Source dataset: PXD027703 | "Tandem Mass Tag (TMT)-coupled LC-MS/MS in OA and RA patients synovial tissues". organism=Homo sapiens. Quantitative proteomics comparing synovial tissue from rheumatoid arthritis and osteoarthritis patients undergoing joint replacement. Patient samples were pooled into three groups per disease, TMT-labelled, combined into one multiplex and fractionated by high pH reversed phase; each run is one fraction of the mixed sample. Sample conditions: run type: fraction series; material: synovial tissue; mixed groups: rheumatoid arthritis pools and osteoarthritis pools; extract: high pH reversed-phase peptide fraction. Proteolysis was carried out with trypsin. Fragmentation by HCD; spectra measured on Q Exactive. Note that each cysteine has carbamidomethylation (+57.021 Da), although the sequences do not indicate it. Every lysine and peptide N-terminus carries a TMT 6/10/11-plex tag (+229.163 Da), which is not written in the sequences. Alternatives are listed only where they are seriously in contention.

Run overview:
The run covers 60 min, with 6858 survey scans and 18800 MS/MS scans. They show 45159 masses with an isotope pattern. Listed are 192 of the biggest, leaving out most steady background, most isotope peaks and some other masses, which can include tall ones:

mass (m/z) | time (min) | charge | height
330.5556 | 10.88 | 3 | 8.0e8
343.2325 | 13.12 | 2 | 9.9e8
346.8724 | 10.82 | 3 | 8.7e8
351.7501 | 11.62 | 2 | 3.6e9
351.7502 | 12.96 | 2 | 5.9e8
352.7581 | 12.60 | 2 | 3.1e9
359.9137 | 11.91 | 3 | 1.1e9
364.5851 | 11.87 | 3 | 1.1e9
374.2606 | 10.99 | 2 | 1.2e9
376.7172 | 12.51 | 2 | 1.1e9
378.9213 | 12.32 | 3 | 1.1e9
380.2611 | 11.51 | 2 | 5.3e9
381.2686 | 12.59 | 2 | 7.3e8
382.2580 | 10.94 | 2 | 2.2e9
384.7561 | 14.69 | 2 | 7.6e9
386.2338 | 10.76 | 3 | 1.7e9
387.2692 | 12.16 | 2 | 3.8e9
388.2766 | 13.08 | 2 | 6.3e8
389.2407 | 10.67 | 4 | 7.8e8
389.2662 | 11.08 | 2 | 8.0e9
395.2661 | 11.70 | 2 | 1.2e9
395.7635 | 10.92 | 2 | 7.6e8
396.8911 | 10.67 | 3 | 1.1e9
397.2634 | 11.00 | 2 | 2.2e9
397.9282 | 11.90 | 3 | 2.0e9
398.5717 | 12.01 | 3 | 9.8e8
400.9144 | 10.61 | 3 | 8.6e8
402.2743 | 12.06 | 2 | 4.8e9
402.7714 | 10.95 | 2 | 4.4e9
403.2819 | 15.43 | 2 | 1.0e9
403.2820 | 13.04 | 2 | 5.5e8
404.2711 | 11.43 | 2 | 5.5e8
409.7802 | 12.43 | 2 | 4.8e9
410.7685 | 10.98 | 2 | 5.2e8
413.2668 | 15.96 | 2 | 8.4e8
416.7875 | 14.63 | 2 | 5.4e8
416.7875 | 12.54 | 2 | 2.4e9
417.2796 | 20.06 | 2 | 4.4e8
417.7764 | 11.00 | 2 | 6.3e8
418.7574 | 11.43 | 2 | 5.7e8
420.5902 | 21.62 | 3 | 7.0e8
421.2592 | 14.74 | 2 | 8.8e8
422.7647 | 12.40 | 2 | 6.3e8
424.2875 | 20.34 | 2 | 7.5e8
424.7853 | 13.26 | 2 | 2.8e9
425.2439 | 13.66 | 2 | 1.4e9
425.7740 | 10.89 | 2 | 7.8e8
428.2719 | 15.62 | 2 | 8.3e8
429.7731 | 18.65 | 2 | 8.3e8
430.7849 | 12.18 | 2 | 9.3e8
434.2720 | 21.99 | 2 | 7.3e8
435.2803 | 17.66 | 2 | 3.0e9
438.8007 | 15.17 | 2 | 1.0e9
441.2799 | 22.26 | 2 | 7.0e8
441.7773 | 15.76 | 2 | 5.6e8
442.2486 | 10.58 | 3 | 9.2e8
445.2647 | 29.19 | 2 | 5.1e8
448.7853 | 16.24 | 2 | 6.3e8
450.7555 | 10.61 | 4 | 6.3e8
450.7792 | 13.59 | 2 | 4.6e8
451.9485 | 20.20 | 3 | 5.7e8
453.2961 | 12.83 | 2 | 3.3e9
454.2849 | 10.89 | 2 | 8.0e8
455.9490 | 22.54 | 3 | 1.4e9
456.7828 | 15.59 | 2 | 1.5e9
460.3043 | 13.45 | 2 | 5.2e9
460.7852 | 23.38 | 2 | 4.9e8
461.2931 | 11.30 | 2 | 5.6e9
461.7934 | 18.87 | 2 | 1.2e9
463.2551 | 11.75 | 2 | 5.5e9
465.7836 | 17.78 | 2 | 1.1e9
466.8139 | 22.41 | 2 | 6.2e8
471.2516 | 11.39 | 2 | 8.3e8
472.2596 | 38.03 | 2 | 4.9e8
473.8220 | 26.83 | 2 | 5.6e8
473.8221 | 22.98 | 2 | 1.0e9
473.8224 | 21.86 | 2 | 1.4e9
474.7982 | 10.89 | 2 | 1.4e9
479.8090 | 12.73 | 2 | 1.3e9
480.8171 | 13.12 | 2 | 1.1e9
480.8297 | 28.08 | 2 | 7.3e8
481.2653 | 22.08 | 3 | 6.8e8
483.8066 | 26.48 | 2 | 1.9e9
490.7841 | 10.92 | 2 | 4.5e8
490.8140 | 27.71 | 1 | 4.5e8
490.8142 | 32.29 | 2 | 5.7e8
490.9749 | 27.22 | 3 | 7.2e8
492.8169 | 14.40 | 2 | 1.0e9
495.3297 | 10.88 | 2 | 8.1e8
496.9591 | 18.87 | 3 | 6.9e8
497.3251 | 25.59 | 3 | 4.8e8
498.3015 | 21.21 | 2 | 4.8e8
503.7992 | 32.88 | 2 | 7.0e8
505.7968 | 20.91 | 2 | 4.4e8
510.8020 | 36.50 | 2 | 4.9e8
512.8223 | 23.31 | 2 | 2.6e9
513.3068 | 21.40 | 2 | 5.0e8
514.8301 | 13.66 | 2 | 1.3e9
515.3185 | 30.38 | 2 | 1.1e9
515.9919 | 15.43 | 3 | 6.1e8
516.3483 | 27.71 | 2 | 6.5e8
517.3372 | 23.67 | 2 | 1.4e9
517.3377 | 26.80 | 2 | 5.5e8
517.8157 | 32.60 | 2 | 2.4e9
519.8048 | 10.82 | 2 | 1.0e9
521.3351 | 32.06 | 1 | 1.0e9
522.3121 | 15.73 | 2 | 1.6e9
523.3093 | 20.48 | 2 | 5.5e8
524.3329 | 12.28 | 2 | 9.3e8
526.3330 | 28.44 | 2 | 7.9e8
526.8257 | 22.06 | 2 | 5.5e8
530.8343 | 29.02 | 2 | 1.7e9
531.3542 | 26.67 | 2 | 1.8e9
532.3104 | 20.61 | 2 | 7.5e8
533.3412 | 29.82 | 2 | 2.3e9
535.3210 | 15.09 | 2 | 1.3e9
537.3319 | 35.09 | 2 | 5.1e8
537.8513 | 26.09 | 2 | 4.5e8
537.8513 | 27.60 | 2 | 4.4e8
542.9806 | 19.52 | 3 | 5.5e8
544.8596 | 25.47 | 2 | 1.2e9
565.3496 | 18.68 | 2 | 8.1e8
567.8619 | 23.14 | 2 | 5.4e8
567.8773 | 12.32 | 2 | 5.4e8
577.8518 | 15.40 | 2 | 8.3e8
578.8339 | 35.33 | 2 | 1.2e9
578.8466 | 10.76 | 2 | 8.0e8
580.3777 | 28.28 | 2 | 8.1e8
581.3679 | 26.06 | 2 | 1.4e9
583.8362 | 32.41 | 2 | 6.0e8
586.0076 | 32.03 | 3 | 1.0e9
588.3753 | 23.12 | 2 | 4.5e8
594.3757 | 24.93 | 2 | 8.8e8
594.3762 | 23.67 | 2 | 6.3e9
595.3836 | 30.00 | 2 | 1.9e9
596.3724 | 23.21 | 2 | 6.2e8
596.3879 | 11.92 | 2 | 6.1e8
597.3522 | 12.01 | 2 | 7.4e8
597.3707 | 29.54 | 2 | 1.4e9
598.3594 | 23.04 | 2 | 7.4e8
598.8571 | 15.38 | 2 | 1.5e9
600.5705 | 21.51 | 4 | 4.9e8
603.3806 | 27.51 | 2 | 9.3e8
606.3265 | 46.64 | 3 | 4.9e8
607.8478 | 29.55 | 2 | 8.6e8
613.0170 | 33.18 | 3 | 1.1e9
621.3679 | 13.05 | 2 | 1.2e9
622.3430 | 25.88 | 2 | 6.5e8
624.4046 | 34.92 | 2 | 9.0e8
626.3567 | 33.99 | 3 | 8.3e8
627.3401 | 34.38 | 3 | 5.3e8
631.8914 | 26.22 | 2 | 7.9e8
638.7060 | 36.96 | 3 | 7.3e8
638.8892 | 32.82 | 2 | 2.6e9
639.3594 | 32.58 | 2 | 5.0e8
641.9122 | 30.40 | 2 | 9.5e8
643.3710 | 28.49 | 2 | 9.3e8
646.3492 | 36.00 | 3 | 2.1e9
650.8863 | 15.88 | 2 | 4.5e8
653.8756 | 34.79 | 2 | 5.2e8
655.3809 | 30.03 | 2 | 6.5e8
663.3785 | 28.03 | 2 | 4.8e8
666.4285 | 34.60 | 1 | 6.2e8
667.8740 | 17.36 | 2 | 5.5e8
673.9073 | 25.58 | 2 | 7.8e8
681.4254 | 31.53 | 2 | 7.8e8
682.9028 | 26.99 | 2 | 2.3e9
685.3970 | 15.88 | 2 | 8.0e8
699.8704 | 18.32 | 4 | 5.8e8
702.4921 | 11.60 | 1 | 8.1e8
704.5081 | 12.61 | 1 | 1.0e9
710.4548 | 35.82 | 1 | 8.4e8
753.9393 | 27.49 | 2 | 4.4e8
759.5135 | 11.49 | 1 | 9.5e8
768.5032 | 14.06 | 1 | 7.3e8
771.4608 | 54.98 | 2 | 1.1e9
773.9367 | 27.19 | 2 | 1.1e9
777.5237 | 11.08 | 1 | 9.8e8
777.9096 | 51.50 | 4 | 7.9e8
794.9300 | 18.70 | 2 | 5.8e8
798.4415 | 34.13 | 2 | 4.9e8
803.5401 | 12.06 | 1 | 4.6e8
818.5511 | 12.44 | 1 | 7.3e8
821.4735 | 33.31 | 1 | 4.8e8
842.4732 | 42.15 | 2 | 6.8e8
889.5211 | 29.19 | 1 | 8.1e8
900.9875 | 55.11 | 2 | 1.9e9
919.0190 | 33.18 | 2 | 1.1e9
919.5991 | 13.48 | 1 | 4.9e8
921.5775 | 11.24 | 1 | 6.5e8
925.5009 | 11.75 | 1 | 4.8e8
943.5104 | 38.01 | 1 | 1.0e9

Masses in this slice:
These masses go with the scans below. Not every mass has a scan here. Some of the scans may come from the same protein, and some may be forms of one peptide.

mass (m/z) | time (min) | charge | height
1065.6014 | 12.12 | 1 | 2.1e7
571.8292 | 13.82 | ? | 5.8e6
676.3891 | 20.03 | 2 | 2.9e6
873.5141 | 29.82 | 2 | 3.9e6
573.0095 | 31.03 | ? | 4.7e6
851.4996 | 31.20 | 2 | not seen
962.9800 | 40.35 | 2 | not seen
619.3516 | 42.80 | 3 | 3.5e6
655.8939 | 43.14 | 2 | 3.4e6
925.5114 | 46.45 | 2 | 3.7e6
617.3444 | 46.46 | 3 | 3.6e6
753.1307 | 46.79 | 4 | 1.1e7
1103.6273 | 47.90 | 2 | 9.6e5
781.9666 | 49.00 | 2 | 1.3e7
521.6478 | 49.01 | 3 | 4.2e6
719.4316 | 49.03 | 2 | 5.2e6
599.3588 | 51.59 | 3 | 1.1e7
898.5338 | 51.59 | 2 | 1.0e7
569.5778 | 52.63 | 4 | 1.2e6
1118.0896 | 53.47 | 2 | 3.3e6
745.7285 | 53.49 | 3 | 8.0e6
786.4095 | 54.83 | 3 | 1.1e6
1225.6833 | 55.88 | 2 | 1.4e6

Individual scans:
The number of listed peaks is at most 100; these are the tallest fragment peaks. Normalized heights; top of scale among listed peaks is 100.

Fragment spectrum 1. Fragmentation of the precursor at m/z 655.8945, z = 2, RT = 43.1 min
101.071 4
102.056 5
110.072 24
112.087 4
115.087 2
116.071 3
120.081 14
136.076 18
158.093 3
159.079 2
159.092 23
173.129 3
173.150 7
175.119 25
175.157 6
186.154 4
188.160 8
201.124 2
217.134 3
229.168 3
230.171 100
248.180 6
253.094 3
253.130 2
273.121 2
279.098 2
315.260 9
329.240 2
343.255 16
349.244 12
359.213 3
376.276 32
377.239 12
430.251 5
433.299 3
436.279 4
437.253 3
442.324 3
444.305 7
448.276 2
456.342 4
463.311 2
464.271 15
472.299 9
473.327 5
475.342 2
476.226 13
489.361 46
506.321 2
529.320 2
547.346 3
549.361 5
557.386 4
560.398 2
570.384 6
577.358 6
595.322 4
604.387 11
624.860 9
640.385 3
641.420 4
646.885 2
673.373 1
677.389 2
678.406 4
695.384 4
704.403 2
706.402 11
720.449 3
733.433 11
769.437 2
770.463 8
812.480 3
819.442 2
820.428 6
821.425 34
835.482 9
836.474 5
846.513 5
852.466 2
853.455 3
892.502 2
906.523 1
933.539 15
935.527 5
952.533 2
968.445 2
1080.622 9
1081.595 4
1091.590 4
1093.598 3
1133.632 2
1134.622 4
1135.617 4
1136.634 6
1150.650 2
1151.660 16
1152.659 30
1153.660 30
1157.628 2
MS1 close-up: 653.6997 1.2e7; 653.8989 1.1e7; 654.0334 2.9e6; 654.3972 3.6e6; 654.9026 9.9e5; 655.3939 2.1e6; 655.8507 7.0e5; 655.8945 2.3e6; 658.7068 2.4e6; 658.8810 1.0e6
Candidate peptides:
1. FSIEDLK at M+1 (prob. 60%)
2. YAIEDLK at M+1 (prob. 20%)
Interpreted peaks (best match):
mz,ion
102.056,Imm-E
120.081,Imm-F
230.171,cleaved tag
349.244,a1
376.276,y1
377.239,b1
436.279,a2
464.271,b2
489.361,y2
549.361,a3
577.358,b3
604.387,y3
646.885,p-NH3++
678.406,a4
706.402,b4
733.433,y4
821.425,b5
846.513,y5
933.539,y6

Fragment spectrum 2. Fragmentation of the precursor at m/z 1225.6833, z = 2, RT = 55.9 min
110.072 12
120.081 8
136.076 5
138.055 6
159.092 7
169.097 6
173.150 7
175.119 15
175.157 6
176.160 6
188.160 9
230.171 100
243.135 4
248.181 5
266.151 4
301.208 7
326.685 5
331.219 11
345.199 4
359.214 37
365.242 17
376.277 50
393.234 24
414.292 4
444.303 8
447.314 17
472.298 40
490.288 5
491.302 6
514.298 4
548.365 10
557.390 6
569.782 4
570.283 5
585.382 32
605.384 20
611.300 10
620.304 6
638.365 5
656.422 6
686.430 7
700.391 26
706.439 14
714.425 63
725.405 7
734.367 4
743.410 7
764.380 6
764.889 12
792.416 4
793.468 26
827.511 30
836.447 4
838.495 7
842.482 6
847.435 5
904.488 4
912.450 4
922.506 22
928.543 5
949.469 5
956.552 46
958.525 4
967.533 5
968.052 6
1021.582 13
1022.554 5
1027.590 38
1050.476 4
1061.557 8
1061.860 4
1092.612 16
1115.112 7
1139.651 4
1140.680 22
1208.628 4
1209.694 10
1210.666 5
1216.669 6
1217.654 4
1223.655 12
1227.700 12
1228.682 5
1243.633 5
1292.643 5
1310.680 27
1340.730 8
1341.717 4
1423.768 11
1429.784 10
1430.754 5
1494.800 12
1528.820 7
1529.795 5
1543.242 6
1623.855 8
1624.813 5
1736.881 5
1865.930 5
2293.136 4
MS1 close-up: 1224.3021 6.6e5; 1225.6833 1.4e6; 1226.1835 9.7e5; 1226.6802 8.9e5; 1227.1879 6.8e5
Candidate peptides:
1. ELLELEALSMAVESTGTAK (prob. 99%)
Interpreted peaks:
mz,ion
230.171,cleaved tag
243.135,int. LE
331.219,a1
359.214,b1
376.277,y1
444.303,a2
447.314,y2
472.298,b2
548.365,y3
557.390,a3
585.382,b3
605.384,y4
686.430,a4
714.425,b4
793.468,y6
827.511,b5
904.488,y7-H2O
922.506,y7
956.552,b6
1021.582,y8
1027.590,b7
1092.612,y9
1140.680,b8
1209.694,b9-H2O
1216.669,p-H2O++
1223.655,y10
1227.700,b9
1310.680,y11
1340.730,b10-H2O
1423.768,y12
1429.784,b11
1494.800,y13
1623.855,y14

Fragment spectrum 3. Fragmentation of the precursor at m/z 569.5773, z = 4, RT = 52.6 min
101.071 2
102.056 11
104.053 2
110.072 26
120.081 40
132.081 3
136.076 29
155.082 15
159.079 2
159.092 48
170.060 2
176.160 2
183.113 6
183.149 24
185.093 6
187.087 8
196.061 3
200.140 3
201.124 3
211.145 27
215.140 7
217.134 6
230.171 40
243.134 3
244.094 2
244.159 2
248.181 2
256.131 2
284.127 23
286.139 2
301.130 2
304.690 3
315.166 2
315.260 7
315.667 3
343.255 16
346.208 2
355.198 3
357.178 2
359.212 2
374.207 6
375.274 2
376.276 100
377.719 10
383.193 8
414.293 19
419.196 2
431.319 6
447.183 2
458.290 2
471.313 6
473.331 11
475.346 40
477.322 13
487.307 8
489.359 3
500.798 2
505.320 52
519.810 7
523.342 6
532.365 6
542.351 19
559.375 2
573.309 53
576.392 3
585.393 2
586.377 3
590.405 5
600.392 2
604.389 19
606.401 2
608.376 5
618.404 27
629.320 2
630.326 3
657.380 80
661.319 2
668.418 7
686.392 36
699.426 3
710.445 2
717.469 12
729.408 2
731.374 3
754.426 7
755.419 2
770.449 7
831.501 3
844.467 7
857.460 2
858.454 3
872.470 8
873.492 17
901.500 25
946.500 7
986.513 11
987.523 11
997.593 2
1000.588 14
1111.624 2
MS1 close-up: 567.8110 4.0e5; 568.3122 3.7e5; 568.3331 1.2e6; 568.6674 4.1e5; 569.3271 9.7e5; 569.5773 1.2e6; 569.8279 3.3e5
Candidate peptides:
1. LAQDPFPLYPGEVLEK at M+1 (prob. 99%)
Interpreted peaks:
mz,ion
101.071,Imm-Q
102.056,Imm-E
120.081,Imm-F
136.076,Imm-Y
155.082,int. PG
183.149,int. PL-CO
211.145,int. PL
215.140,int. LE-CO
230.171,cleaved tag
243.134,int. LE
244.094,int. QD
244.159,y2-H2O++
284.127,int. PGE
286.139,int. GEV
315.260,a1
343.255,b1
374.207,int. PLY
376.276,y1
383.193,int. PGEV
414.293,b2
487.307,y2-H2O
500.798,y7++
505.320,y2
542.351,b3
600.392,y3-H2O
618.404,y3
657.380,b4
717.469,y4
754.426,b5
858.454,y13-NH3++
901.500,b6
1000.588,y7

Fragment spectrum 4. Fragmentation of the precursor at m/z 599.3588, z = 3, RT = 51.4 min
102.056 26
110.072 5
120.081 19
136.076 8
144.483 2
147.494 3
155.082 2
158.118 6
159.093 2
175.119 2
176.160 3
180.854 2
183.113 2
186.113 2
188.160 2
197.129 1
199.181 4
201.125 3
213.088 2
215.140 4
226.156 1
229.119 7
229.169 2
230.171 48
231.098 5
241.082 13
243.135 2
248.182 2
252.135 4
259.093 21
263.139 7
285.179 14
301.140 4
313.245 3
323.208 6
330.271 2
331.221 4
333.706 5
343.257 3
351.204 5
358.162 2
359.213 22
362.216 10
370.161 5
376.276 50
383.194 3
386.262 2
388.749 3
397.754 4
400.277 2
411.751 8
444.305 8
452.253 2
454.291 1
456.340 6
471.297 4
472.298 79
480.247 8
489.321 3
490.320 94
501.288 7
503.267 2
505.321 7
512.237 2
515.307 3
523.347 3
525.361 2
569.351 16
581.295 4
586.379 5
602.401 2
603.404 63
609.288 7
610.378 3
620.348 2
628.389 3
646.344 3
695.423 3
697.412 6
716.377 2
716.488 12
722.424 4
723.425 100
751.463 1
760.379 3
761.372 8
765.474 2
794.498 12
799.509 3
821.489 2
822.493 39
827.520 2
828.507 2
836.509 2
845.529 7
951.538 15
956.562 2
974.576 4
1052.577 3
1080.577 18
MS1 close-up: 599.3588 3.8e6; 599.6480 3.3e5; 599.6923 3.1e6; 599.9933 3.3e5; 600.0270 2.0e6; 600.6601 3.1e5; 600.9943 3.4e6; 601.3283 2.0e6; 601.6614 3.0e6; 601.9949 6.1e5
Candidate peptides:
1. ELPPGVEELLNK (prob. 99%)
Interpreted peaks:
mz,ion
102.056,Imm-E
155.082,int. PG
201.125,int. VE-CO
215.140,int. EL-CO
229.119,int. VE
230.171,cleaved tag
231.098,int. EE-CO
241.082,int. EE-H2O
243.135,int. EL
252.135,int. PPG
259.093,int. EE
331.221,a1
351.204,int. PPGV
358.162,int. VEE
359.213,b1
376.276,y1
383.194,int. PGVE
444.305,a2
454.291,b2-H2O
472.298,b2
480.247,int. PPGVE
490.320,y2
512.237,int. PGVEE
569.351,b3
586.379,y3-NH3
603.404,y3
609.288,int. PPGVEE
716.488,y4
723.425,b5
794.498,a6
822.493,b6
827.520,y5-H2O
828.507,y5-NH3
845.529,y5
951.538,b7
956.562,y6-H2O
974.576,y6
1052.577,a8
1080.577,b8

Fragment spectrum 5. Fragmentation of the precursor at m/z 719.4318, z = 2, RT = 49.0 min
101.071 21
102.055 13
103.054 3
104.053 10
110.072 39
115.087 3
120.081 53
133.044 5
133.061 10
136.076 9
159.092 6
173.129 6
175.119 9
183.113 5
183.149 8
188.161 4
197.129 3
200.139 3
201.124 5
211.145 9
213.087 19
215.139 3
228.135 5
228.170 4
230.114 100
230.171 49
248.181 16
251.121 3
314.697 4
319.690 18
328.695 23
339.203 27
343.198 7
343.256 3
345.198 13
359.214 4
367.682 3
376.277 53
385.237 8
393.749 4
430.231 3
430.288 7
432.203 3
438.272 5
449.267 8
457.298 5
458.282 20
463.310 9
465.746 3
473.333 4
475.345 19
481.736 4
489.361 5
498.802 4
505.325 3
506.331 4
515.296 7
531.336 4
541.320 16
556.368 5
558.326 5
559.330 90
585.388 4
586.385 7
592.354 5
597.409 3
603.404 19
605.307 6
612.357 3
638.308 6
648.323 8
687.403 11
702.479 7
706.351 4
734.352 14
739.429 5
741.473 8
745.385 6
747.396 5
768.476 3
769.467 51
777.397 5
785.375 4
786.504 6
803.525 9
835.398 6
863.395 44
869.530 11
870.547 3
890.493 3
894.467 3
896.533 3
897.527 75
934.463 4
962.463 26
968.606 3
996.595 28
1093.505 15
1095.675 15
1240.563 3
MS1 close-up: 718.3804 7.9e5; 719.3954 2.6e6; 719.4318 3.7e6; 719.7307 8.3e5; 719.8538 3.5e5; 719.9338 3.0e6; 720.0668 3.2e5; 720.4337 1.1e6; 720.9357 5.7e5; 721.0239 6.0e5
Candidate peptides:
1. DITPLQVVLPN (prob. 99%)
Interpreted peaks:
mz,ion
101.071,Imm-Q
133.061,y1
213.087,y2-NH3
230.114,y2
230.171,cleaved tag
339.203,int. PLQ
343.198,y3
345.198,b1
430.288,a2
438.272,int. PLQV
458.282,b2
531.336,a3
541.320,b3-H2O
559.330,b3
741.473,a5
769.467,b5
869.530,a6
897.527,b6
968.606,a7
996.595,b7

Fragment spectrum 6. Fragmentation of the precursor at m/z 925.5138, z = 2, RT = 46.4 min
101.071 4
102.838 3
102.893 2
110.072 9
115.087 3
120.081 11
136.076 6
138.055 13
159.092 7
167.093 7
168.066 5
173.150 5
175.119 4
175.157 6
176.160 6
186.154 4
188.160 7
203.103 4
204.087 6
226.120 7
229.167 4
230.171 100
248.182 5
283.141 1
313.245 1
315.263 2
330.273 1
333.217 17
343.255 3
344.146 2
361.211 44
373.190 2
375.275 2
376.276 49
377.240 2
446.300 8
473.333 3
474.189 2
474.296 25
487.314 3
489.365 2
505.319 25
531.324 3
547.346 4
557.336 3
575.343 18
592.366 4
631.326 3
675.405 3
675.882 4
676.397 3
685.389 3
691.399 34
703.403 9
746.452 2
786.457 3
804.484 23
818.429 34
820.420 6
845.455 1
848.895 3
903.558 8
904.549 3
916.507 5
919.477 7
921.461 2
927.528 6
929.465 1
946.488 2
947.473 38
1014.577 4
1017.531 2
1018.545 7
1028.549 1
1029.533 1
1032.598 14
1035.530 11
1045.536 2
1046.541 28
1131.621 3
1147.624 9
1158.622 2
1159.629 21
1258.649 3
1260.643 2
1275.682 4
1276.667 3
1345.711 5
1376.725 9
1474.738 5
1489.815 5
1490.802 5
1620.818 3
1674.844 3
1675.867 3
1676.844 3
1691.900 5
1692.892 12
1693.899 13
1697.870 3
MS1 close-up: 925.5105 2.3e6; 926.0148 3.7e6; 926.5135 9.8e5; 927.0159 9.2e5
Candidate peptides:
1. MLTQDEVLWEK (prob. 99%)
Interpreted peaks:
mz,ion
101.071,Imm-Q
159.092,Imm-W
230.171,cleaved tag
333.217,a1
344.146,int. DEV
361.211,b1
376.276,y1
446.300,a2
474.296,b2
505.319,y2
547.346,a3
557.336,b3-H2O
575.343,b3
675.405,a4
685.389,b4-H2O
691.399,y3
703.403,b4
804.484,y4
818.429,b5
903.558,y5
916.507,p-H2O++
919.477,a6
929.465,b6-H2O
947.473,b6
1014.577,y6-H2O
1018.545,a7
1032.598,y6
1046.541,b7
1147.624,y7
1159.629,b8
1258.649,y8-NH3
1275.682,y8
1345.711,b9
1376.725,y9
1474.738,b10
1489.815,y10

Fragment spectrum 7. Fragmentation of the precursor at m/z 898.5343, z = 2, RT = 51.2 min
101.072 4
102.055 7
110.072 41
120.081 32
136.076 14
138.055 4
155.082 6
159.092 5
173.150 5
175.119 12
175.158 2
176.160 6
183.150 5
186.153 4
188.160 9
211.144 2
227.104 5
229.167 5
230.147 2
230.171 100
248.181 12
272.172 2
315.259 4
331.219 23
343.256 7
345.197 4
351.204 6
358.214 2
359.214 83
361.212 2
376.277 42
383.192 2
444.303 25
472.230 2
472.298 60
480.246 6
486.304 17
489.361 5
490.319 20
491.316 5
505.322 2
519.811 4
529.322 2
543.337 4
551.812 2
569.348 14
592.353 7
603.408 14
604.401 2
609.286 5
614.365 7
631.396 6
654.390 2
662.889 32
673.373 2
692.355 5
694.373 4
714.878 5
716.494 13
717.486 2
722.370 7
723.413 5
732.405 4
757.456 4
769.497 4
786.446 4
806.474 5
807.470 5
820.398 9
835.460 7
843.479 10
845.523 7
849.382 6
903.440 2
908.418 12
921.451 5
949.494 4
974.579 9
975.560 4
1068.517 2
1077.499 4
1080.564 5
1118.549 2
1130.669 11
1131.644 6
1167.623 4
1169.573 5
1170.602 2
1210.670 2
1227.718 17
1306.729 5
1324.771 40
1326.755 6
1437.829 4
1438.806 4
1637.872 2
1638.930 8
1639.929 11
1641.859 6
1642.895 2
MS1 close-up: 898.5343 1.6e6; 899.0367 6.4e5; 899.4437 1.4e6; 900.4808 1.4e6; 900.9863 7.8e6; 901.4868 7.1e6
Same neutral mass as scan 4, in a different charge state and at about the same time. The peaks in common include that scan's b5, b8, y1, y2, y3, y4, y5 and y6.
Candidate peptides:
1. ELPPGVEELLNK (prob. 99%)
Interpreted peaks:
mz,ion
102.055,Imm-E
155.082,int. PG
183.150,int. LP-CO
211.144,int. LP
230.171,cleaved tag
331.219,a1
351.204,int. PPGV
359.214,b1
376.277,y1
383.192,int. PGVE
444.303,a2
472.298,b2
480.246,int. PPGVE
490.319,y2
569.348,b3
603.408,y3
609.286,int. PPGVEE
614.365,y9++
662.889,y10++
716.494,y4
723.413,b5
845.523,y5
974.579,y6
1080.564,b8
1130.669,y8
1210.670,y9-NH3
1227.718,y9
1306.729,b10
1324.771,y10
1437.829,y11

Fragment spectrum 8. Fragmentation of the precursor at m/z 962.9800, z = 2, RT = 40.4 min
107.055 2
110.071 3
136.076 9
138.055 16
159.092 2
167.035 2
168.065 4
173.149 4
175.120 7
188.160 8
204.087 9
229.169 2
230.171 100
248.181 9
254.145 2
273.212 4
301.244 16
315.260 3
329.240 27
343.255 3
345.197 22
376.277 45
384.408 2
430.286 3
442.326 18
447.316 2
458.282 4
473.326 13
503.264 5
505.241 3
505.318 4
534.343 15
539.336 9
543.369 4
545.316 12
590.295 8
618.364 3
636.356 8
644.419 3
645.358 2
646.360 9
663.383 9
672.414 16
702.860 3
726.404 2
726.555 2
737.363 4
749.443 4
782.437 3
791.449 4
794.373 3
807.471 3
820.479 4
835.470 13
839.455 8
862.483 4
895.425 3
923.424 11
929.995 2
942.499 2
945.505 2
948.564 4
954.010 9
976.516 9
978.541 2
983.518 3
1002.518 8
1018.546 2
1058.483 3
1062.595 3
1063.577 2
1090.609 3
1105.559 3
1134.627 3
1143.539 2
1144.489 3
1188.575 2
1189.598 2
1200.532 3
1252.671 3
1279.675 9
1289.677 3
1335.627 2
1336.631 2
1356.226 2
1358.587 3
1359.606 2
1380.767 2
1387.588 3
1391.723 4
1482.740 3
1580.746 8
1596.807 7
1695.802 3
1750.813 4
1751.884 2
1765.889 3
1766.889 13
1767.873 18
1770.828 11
Candidate peptides:
1. DGTSFGEYGGWYK (prob. 99%)
Interpreted peaks:
mz,ion
136.076,Imm-Y
159.092,Imm-W
230.171,cleaved tag
345.197,b1
376.277,y1
503.264,b3
539.336,y2
590.295,b4
737.363,b5
782.437,y4
794.373,b6
839.455,y5
895.425,a7
923.424,b7
1002.518,y6
1188.575,y8
1200.532,b10
1580.746,y12

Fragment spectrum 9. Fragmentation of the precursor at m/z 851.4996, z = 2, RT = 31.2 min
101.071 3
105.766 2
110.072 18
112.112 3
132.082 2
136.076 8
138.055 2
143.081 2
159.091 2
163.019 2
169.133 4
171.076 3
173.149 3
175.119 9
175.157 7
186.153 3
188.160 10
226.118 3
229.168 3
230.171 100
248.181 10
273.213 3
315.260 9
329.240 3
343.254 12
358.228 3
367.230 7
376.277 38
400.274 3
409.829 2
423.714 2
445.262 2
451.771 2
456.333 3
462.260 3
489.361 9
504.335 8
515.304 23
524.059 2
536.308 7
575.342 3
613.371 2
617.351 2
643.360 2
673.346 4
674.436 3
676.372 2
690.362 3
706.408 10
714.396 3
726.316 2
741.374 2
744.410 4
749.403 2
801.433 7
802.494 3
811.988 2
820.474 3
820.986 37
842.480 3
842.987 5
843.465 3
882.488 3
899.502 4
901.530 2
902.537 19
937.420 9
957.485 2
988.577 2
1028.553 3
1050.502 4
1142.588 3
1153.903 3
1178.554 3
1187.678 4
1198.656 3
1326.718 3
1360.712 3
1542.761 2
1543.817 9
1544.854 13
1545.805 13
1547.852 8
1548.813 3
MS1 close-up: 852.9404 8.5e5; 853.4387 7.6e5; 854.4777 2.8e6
Candidate peptides:
1. IGDQASVQNALK (prob. 99%)
Interpreted peaks:
mz,ion
101.071,Imm-Q
230.171,cleaved tag
315.260,a1
343.254,b1
376.277,y1
400.274,b2
489.361,y2
515.304,b3
643.360,b4
674.436,y4
714.396,b5
801.433,b6
802.494,y5
842.480,p-H2O++
842.987,p-NH3++
882.488,b7-H2O
1028.553,b8
1142.588,b9
1187.678,y9
1326.718,b11

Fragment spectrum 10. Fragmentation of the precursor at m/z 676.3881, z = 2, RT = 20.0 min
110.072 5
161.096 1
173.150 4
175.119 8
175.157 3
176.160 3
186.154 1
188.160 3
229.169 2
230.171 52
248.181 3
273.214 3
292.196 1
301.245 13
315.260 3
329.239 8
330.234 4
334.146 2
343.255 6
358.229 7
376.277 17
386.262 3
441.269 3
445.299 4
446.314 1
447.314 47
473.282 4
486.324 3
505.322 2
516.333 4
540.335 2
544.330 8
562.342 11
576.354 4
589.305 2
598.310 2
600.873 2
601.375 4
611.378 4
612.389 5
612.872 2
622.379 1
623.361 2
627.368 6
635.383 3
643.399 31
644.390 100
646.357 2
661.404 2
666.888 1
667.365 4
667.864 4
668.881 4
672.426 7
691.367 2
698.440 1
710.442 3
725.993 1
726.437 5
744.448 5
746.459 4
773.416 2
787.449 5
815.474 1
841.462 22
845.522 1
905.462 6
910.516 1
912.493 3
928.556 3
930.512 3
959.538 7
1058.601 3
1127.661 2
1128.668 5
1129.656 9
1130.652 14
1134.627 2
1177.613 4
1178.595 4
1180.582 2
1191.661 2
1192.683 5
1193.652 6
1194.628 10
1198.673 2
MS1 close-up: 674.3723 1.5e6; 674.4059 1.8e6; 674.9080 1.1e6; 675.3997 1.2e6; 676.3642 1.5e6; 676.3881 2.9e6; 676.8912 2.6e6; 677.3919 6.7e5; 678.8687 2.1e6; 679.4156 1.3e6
Candidate peptides:
1. FQEGVDAK (prob. 30%)
Interpreted peaks:
mz,ion
230.171,cleaved tag
376.277,y1
447.314,y2
544.330,y3-H2O
562.342,y3
643.399,y4-H2O
644.390,y4-NH3
661.404,y4
691.367,b4
773.416,b5-NH3
905.462,b6

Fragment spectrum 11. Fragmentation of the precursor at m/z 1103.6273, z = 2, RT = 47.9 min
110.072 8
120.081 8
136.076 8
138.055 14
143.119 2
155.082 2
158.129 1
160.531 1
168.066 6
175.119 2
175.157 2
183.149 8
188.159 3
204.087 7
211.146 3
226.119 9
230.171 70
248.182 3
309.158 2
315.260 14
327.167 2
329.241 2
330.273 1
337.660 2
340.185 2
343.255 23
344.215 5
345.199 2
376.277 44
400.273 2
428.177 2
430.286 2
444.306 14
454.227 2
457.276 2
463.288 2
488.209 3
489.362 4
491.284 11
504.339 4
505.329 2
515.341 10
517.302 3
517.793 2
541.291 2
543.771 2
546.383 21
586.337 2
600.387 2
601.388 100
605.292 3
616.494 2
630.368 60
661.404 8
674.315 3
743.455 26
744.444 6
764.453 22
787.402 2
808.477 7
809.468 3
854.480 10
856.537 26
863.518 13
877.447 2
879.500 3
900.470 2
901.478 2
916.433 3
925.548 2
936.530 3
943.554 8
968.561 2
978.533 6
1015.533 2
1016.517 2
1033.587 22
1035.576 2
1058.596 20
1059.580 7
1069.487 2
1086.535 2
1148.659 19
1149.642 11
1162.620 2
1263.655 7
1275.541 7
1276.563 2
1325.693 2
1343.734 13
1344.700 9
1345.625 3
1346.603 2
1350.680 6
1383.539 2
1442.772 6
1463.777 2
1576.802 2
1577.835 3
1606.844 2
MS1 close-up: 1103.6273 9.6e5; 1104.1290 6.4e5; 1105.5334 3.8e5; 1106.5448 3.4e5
Candidate peptides:
1. ITADLLSN[+0.9840]GIDVYPQK (prob. 99%)
Interpreted peaks:
mz,ion
136.076,Imm-Y
226.119,int. PQ
230.171,cleaved tag
315.260,a1
343.255,b1
376.277,y1
444.306,b2
504.339,y2
515.341,b3
601.388,y3
630.368,b4
743.455,b5
764.453,y4
856.537,b6
863.518,y5
925.548,b7-H2O
943.554,b7
978.533,y6
1058.596,b8
1148.659,y8
1325.693,b11-H2O
1343.734,b11
1442.772,b12
1463.777,y11

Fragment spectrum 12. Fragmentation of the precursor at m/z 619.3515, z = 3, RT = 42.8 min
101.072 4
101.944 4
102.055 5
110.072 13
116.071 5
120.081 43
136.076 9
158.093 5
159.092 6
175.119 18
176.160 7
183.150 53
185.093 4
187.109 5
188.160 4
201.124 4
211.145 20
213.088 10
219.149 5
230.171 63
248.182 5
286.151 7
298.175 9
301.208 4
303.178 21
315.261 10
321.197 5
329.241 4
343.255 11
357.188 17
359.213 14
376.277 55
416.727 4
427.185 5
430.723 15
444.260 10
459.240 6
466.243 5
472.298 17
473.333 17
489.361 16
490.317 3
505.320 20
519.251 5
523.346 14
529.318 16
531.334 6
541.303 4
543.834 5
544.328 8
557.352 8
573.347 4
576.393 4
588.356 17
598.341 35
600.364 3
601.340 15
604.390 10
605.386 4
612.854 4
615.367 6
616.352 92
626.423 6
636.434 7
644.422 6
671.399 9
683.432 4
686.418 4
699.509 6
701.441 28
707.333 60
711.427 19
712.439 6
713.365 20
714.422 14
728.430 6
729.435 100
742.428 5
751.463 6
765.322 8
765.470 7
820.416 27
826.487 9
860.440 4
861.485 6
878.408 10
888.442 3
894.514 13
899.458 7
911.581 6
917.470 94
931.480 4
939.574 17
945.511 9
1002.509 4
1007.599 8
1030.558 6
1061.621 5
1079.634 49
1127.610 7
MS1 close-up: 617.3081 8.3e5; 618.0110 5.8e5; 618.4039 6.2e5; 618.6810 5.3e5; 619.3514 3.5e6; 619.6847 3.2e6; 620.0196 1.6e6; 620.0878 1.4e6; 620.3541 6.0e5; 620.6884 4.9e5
Candidate peptides:
1. ELGSLPLPLSTSEQR (prob. 99%)
Interpreted peaks:
mz,ion
101.072,Imm-Q
102.055,Imm-E
158.093,y1-NH3
175.119,y1
183.150,int. LP-CO
201.124,int. SL
211.145,int. LP
230.171,cleaved tag
286.151,y2-NH3
298.175,int. SLP
303.178,y2
359.213,b1
459.240,y8++
472.298,b2
519.251,y4
529.318,b3
588.356,a4
598.341,b4-H2O
616.352,b4
701.441,a5
707.333,y6
711.427,b5-H2O
729.435,b5
820.416,y7
826.487,b6
899.458,y8-H2O
911.581,a7
917.470,y8
939.574,b7
1030.558,y9
1127.610,y10

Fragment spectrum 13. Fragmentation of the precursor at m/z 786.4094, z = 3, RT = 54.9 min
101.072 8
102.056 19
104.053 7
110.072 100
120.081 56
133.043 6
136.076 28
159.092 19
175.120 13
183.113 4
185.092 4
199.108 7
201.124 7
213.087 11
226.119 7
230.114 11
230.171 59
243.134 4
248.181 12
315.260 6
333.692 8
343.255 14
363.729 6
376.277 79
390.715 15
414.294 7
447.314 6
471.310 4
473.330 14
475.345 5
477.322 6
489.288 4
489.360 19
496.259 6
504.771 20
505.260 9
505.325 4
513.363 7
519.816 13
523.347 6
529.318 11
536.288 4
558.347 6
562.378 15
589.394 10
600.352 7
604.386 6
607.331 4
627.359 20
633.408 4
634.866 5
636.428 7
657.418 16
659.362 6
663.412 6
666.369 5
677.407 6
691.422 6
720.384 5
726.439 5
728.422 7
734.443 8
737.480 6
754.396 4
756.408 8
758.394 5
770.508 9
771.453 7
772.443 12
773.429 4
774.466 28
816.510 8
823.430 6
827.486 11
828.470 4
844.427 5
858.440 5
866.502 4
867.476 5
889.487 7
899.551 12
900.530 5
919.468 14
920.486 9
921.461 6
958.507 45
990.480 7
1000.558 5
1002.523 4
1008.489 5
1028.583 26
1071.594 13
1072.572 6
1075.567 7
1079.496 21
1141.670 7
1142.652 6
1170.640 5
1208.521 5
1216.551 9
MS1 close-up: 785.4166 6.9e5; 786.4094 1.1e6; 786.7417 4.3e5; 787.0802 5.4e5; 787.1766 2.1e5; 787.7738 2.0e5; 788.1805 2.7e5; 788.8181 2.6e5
Candidate peptides:
1. LQSVLEEIHCYEPQLNR (prob. 99%)
Interpreted peaks:
mz,ion
101.072,Imm-Q
102.056,Imm-E
110.072,Imm-H
133.043,Imm-C(cam)
136.076,Imm-Y
175.120,y1
230.171,cleaved tag
315.260,a1
343.255,b1
471.310,b2
558.347,b3
627.359,y5
657.418,b4
756.408,y6
770.508,b5
899.551,b6
919.468,y7
1028.583,b7
1079.496,y8
1141.670,b8
1216.551,y9

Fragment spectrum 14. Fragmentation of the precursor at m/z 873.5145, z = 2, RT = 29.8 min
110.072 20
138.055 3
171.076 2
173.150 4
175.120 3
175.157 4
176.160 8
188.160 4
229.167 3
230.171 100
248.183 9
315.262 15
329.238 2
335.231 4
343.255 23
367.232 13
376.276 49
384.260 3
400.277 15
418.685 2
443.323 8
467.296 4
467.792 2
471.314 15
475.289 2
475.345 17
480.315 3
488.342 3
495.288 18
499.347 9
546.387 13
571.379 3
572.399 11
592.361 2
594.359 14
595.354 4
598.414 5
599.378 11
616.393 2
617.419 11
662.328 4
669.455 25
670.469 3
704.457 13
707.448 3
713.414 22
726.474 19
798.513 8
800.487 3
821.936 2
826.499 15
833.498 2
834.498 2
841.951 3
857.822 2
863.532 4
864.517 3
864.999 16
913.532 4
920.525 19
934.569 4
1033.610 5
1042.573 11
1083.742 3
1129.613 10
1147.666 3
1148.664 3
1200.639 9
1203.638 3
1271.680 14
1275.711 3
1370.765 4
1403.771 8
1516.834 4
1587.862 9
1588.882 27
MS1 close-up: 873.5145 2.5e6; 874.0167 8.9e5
Candidate peptides:
1. LGAQNLSESAAVK (prob. 99%)
Interpreted peaks:
mz,ion
230.171,cleaved tag
315.262,a1
343.255,b1
376.276,y1
400.277,b2
443.323,a3
471.314,b3
475.345,y2
546.387,y3
571.379,a4
599.378,b4
617.419,y4
704.457,y5
713.414,b5
826.499,b6
833.498,y6
864.517,p-H2O++
864.999,p-NH3++
913.532,b7
920.525,y7
1033.610,y8
1042.573,b8
1129.613,b9
1147.666,y9
1148.664,y9 iso1
1200.639,b10
1271.680,b11
1275.711,y10
1370.765,b12
1403.771,y12

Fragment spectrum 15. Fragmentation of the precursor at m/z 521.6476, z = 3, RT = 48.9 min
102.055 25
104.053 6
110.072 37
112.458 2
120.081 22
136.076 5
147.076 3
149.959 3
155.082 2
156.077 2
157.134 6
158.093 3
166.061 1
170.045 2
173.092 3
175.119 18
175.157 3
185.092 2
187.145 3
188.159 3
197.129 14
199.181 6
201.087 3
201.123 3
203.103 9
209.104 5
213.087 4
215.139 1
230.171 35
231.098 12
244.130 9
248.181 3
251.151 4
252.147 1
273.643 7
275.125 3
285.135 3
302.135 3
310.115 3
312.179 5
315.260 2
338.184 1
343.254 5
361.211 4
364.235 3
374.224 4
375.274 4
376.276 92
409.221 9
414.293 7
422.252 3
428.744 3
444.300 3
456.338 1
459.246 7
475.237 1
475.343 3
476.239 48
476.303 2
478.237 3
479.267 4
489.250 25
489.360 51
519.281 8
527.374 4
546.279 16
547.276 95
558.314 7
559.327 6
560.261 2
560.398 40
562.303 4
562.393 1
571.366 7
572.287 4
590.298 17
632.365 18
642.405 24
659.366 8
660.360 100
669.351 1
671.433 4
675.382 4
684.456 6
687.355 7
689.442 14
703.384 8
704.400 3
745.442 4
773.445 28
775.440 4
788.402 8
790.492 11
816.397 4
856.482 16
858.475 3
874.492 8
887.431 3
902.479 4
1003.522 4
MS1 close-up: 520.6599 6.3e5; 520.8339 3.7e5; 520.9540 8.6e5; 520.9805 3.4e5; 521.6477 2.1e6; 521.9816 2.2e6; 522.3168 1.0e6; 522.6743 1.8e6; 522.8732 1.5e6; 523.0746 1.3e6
Candidate peptides:
1. MDAILTEAIK (prob. 99%)
Interpreted peaks:
mz,ion
102.055,Imm-E
104.053,Imm-M
173.092,int. EA-CO
187.145,int. LT-CO
197.129,int. LT-H2O
201.087,int. EA
203.103,int. TE-CO
213.087,int. TE-H2O
215.139,int. LT
230.171,cleaved tag
231.098,int. TE
302.135,int. TEA
361.211,b1
376.276,y1
476.239,b2
489.360,y2
519.281,a3
547.276,b3
560.398,y3
632.365,a4
660.360,b4
671.433,y4-H2O
689.442,y4
773.445,b5
790.492,y5
856.482,b6-H2O
874.492,b6
Likely co-fragmented peptide: LALDMEIHAYR (3+, m/z 520.95): y1 175.119, y2 338.184, y3 409.221, b2 414.293, b3 527.374, y4 546.279, b4 642.405, y5 659.366, y6 788.402

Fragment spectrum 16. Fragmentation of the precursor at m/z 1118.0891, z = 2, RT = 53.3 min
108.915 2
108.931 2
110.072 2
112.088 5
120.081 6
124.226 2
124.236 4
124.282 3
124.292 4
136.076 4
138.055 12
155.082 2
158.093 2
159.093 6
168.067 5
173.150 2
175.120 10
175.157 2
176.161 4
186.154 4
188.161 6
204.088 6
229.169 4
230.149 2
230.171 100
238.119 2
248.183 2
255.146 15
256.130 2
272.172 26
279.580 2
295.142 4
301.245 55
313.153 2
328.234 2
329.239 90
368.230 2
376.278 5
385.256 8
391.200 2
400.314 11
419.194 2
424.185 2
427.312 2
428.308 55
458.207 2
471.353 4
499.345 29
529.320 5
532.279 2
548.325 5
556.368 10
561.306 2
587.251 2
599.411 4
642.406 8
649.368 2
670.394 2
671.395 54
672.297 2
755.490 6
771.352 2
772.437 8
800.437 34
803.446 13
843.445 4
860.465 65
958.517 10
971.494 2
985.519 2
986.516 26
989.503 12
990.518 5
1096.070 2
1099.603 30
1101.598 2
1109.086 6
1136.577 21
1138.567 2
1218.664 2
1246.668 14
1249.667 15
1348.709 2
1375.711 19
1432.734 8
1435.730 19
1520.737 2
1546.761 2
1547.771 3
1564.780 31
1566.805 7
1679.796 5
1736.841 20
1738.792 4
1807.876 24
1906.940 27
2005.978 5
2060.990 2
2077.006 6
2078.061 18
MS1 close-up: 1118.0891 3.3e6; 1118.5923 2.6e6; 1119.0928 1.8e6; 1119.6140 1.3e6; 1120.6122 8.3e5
Candidate peptides:
1. VVAGDEWLFEGPGTYIPR (prob. 99%)
Interpreted peaks:
mz,ion
112.088,Imm-R-NH3
120.081,Imm-F
136.076,Imm-Y
155.082,int. GP
158.093,y1-NH3
159.093,Imm-W
175.120,y1
230.171,cleaved tag
238.119,int. PGT-H2O
255.146,y2-NH3
256.130,int. PGT
272.172,y2
301.245,a1
313.153,int. GPGT
329.239,b1
368.230,y3-NH3
385.256,y3
400.314,a2
419.194,int. PGTY
428.308,b2
471.353,a3
499.345,b3
532.279,int. PGTYI
548.325,y4
556.368,b4
649.368,y5
671.395,b5
772.437,a6
800.437,b6
803.446,y7
843.445,y8-NH3
860.465,y8
958.517,a7
971.494,y9-H2O
986.516,b7
989.503,y9
1099.603,b8
1109.086,p-H2O++
1136.577,y10
1246.668,b9
1249.667,y11
1375.711,b10
1432.734,b11
1435.730,y12
1546.761,y13-H2O
1547.771,y13-H2O iso1
1564.780,y13
1679.796,y14
1736.841,y15
1807.876,y16
1906.940,y17

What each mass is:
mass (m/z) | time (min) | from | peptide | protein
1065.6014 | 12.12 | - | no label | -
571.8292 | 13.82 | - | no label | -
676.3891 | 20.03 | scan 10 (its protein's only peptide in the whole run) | FQEGVDAK (only a guess) | JPH1, if the peptide is right (rests on one peptide)
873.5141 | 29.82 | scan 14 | LGAQNLSESAAVK | PARK7
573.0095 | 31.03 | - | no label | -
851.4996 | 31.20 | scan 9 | IGDQASVQNALK | SYNE1
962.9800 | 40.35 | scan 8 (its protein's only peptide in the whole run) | DGTSFGEYGGWYK | KLC1 (rests on one peptide)
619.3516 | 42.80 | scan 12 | ELGSLPLPLSTSEQR | STX12
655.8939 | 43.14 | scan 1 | FSIEDLK at M+1 (uncertain) | -
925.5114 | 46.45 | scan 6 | MLTQDEVLWEK | MVP
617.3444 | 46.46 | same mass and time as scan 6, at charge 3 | MLTQDEVLWEK | MVP
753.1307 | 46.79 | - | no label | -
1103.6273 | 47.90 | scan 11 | ITADLLSN[+0.9840]GIDVYPQK | SEPTIN9
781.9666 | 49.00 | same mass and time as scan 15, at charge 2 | MDAILTEAIK | HP1BP3
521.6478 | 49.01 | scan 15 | MDAILTEAIK | HP1BP3
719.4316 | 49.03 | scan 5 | DITPLQVVLPN | MVP
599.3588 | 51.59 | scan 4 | ELPPGVEELLNK | MVP
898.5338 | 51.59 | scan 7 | ELPPGVEELLNK | MVP
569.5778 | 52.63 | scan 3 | LAQDPFPLYPGEVLEK at M+1 | MVP
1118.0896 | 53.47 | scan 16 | VVAGDEWLFEGPGTYIPR | MVP
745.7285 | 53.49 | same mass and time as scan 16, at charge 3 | VVAGDEWLFEGPGTYIPR | MVP
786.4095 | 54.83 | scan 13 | LQSVLEEIHCYEPQLNR | SYNE1
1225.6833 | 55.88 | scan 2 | ELLELEALSMAVESTGTAK | MVP

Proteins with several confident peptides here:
- Scans 2, 3, 4, 5, 6, 7 and 16: 6 peptides of Major vault protein (MVP, Q14764). These scans cover residues 92-118, 137-154, 407-429 and 705-723 of its 893 residues.
- Scans 9 and 13: 2 peptides of Nesprin-1 (SYNE1, Q8NF91). These scans cover residues 3216-3232 and 7051-7062 of its 8797 residues.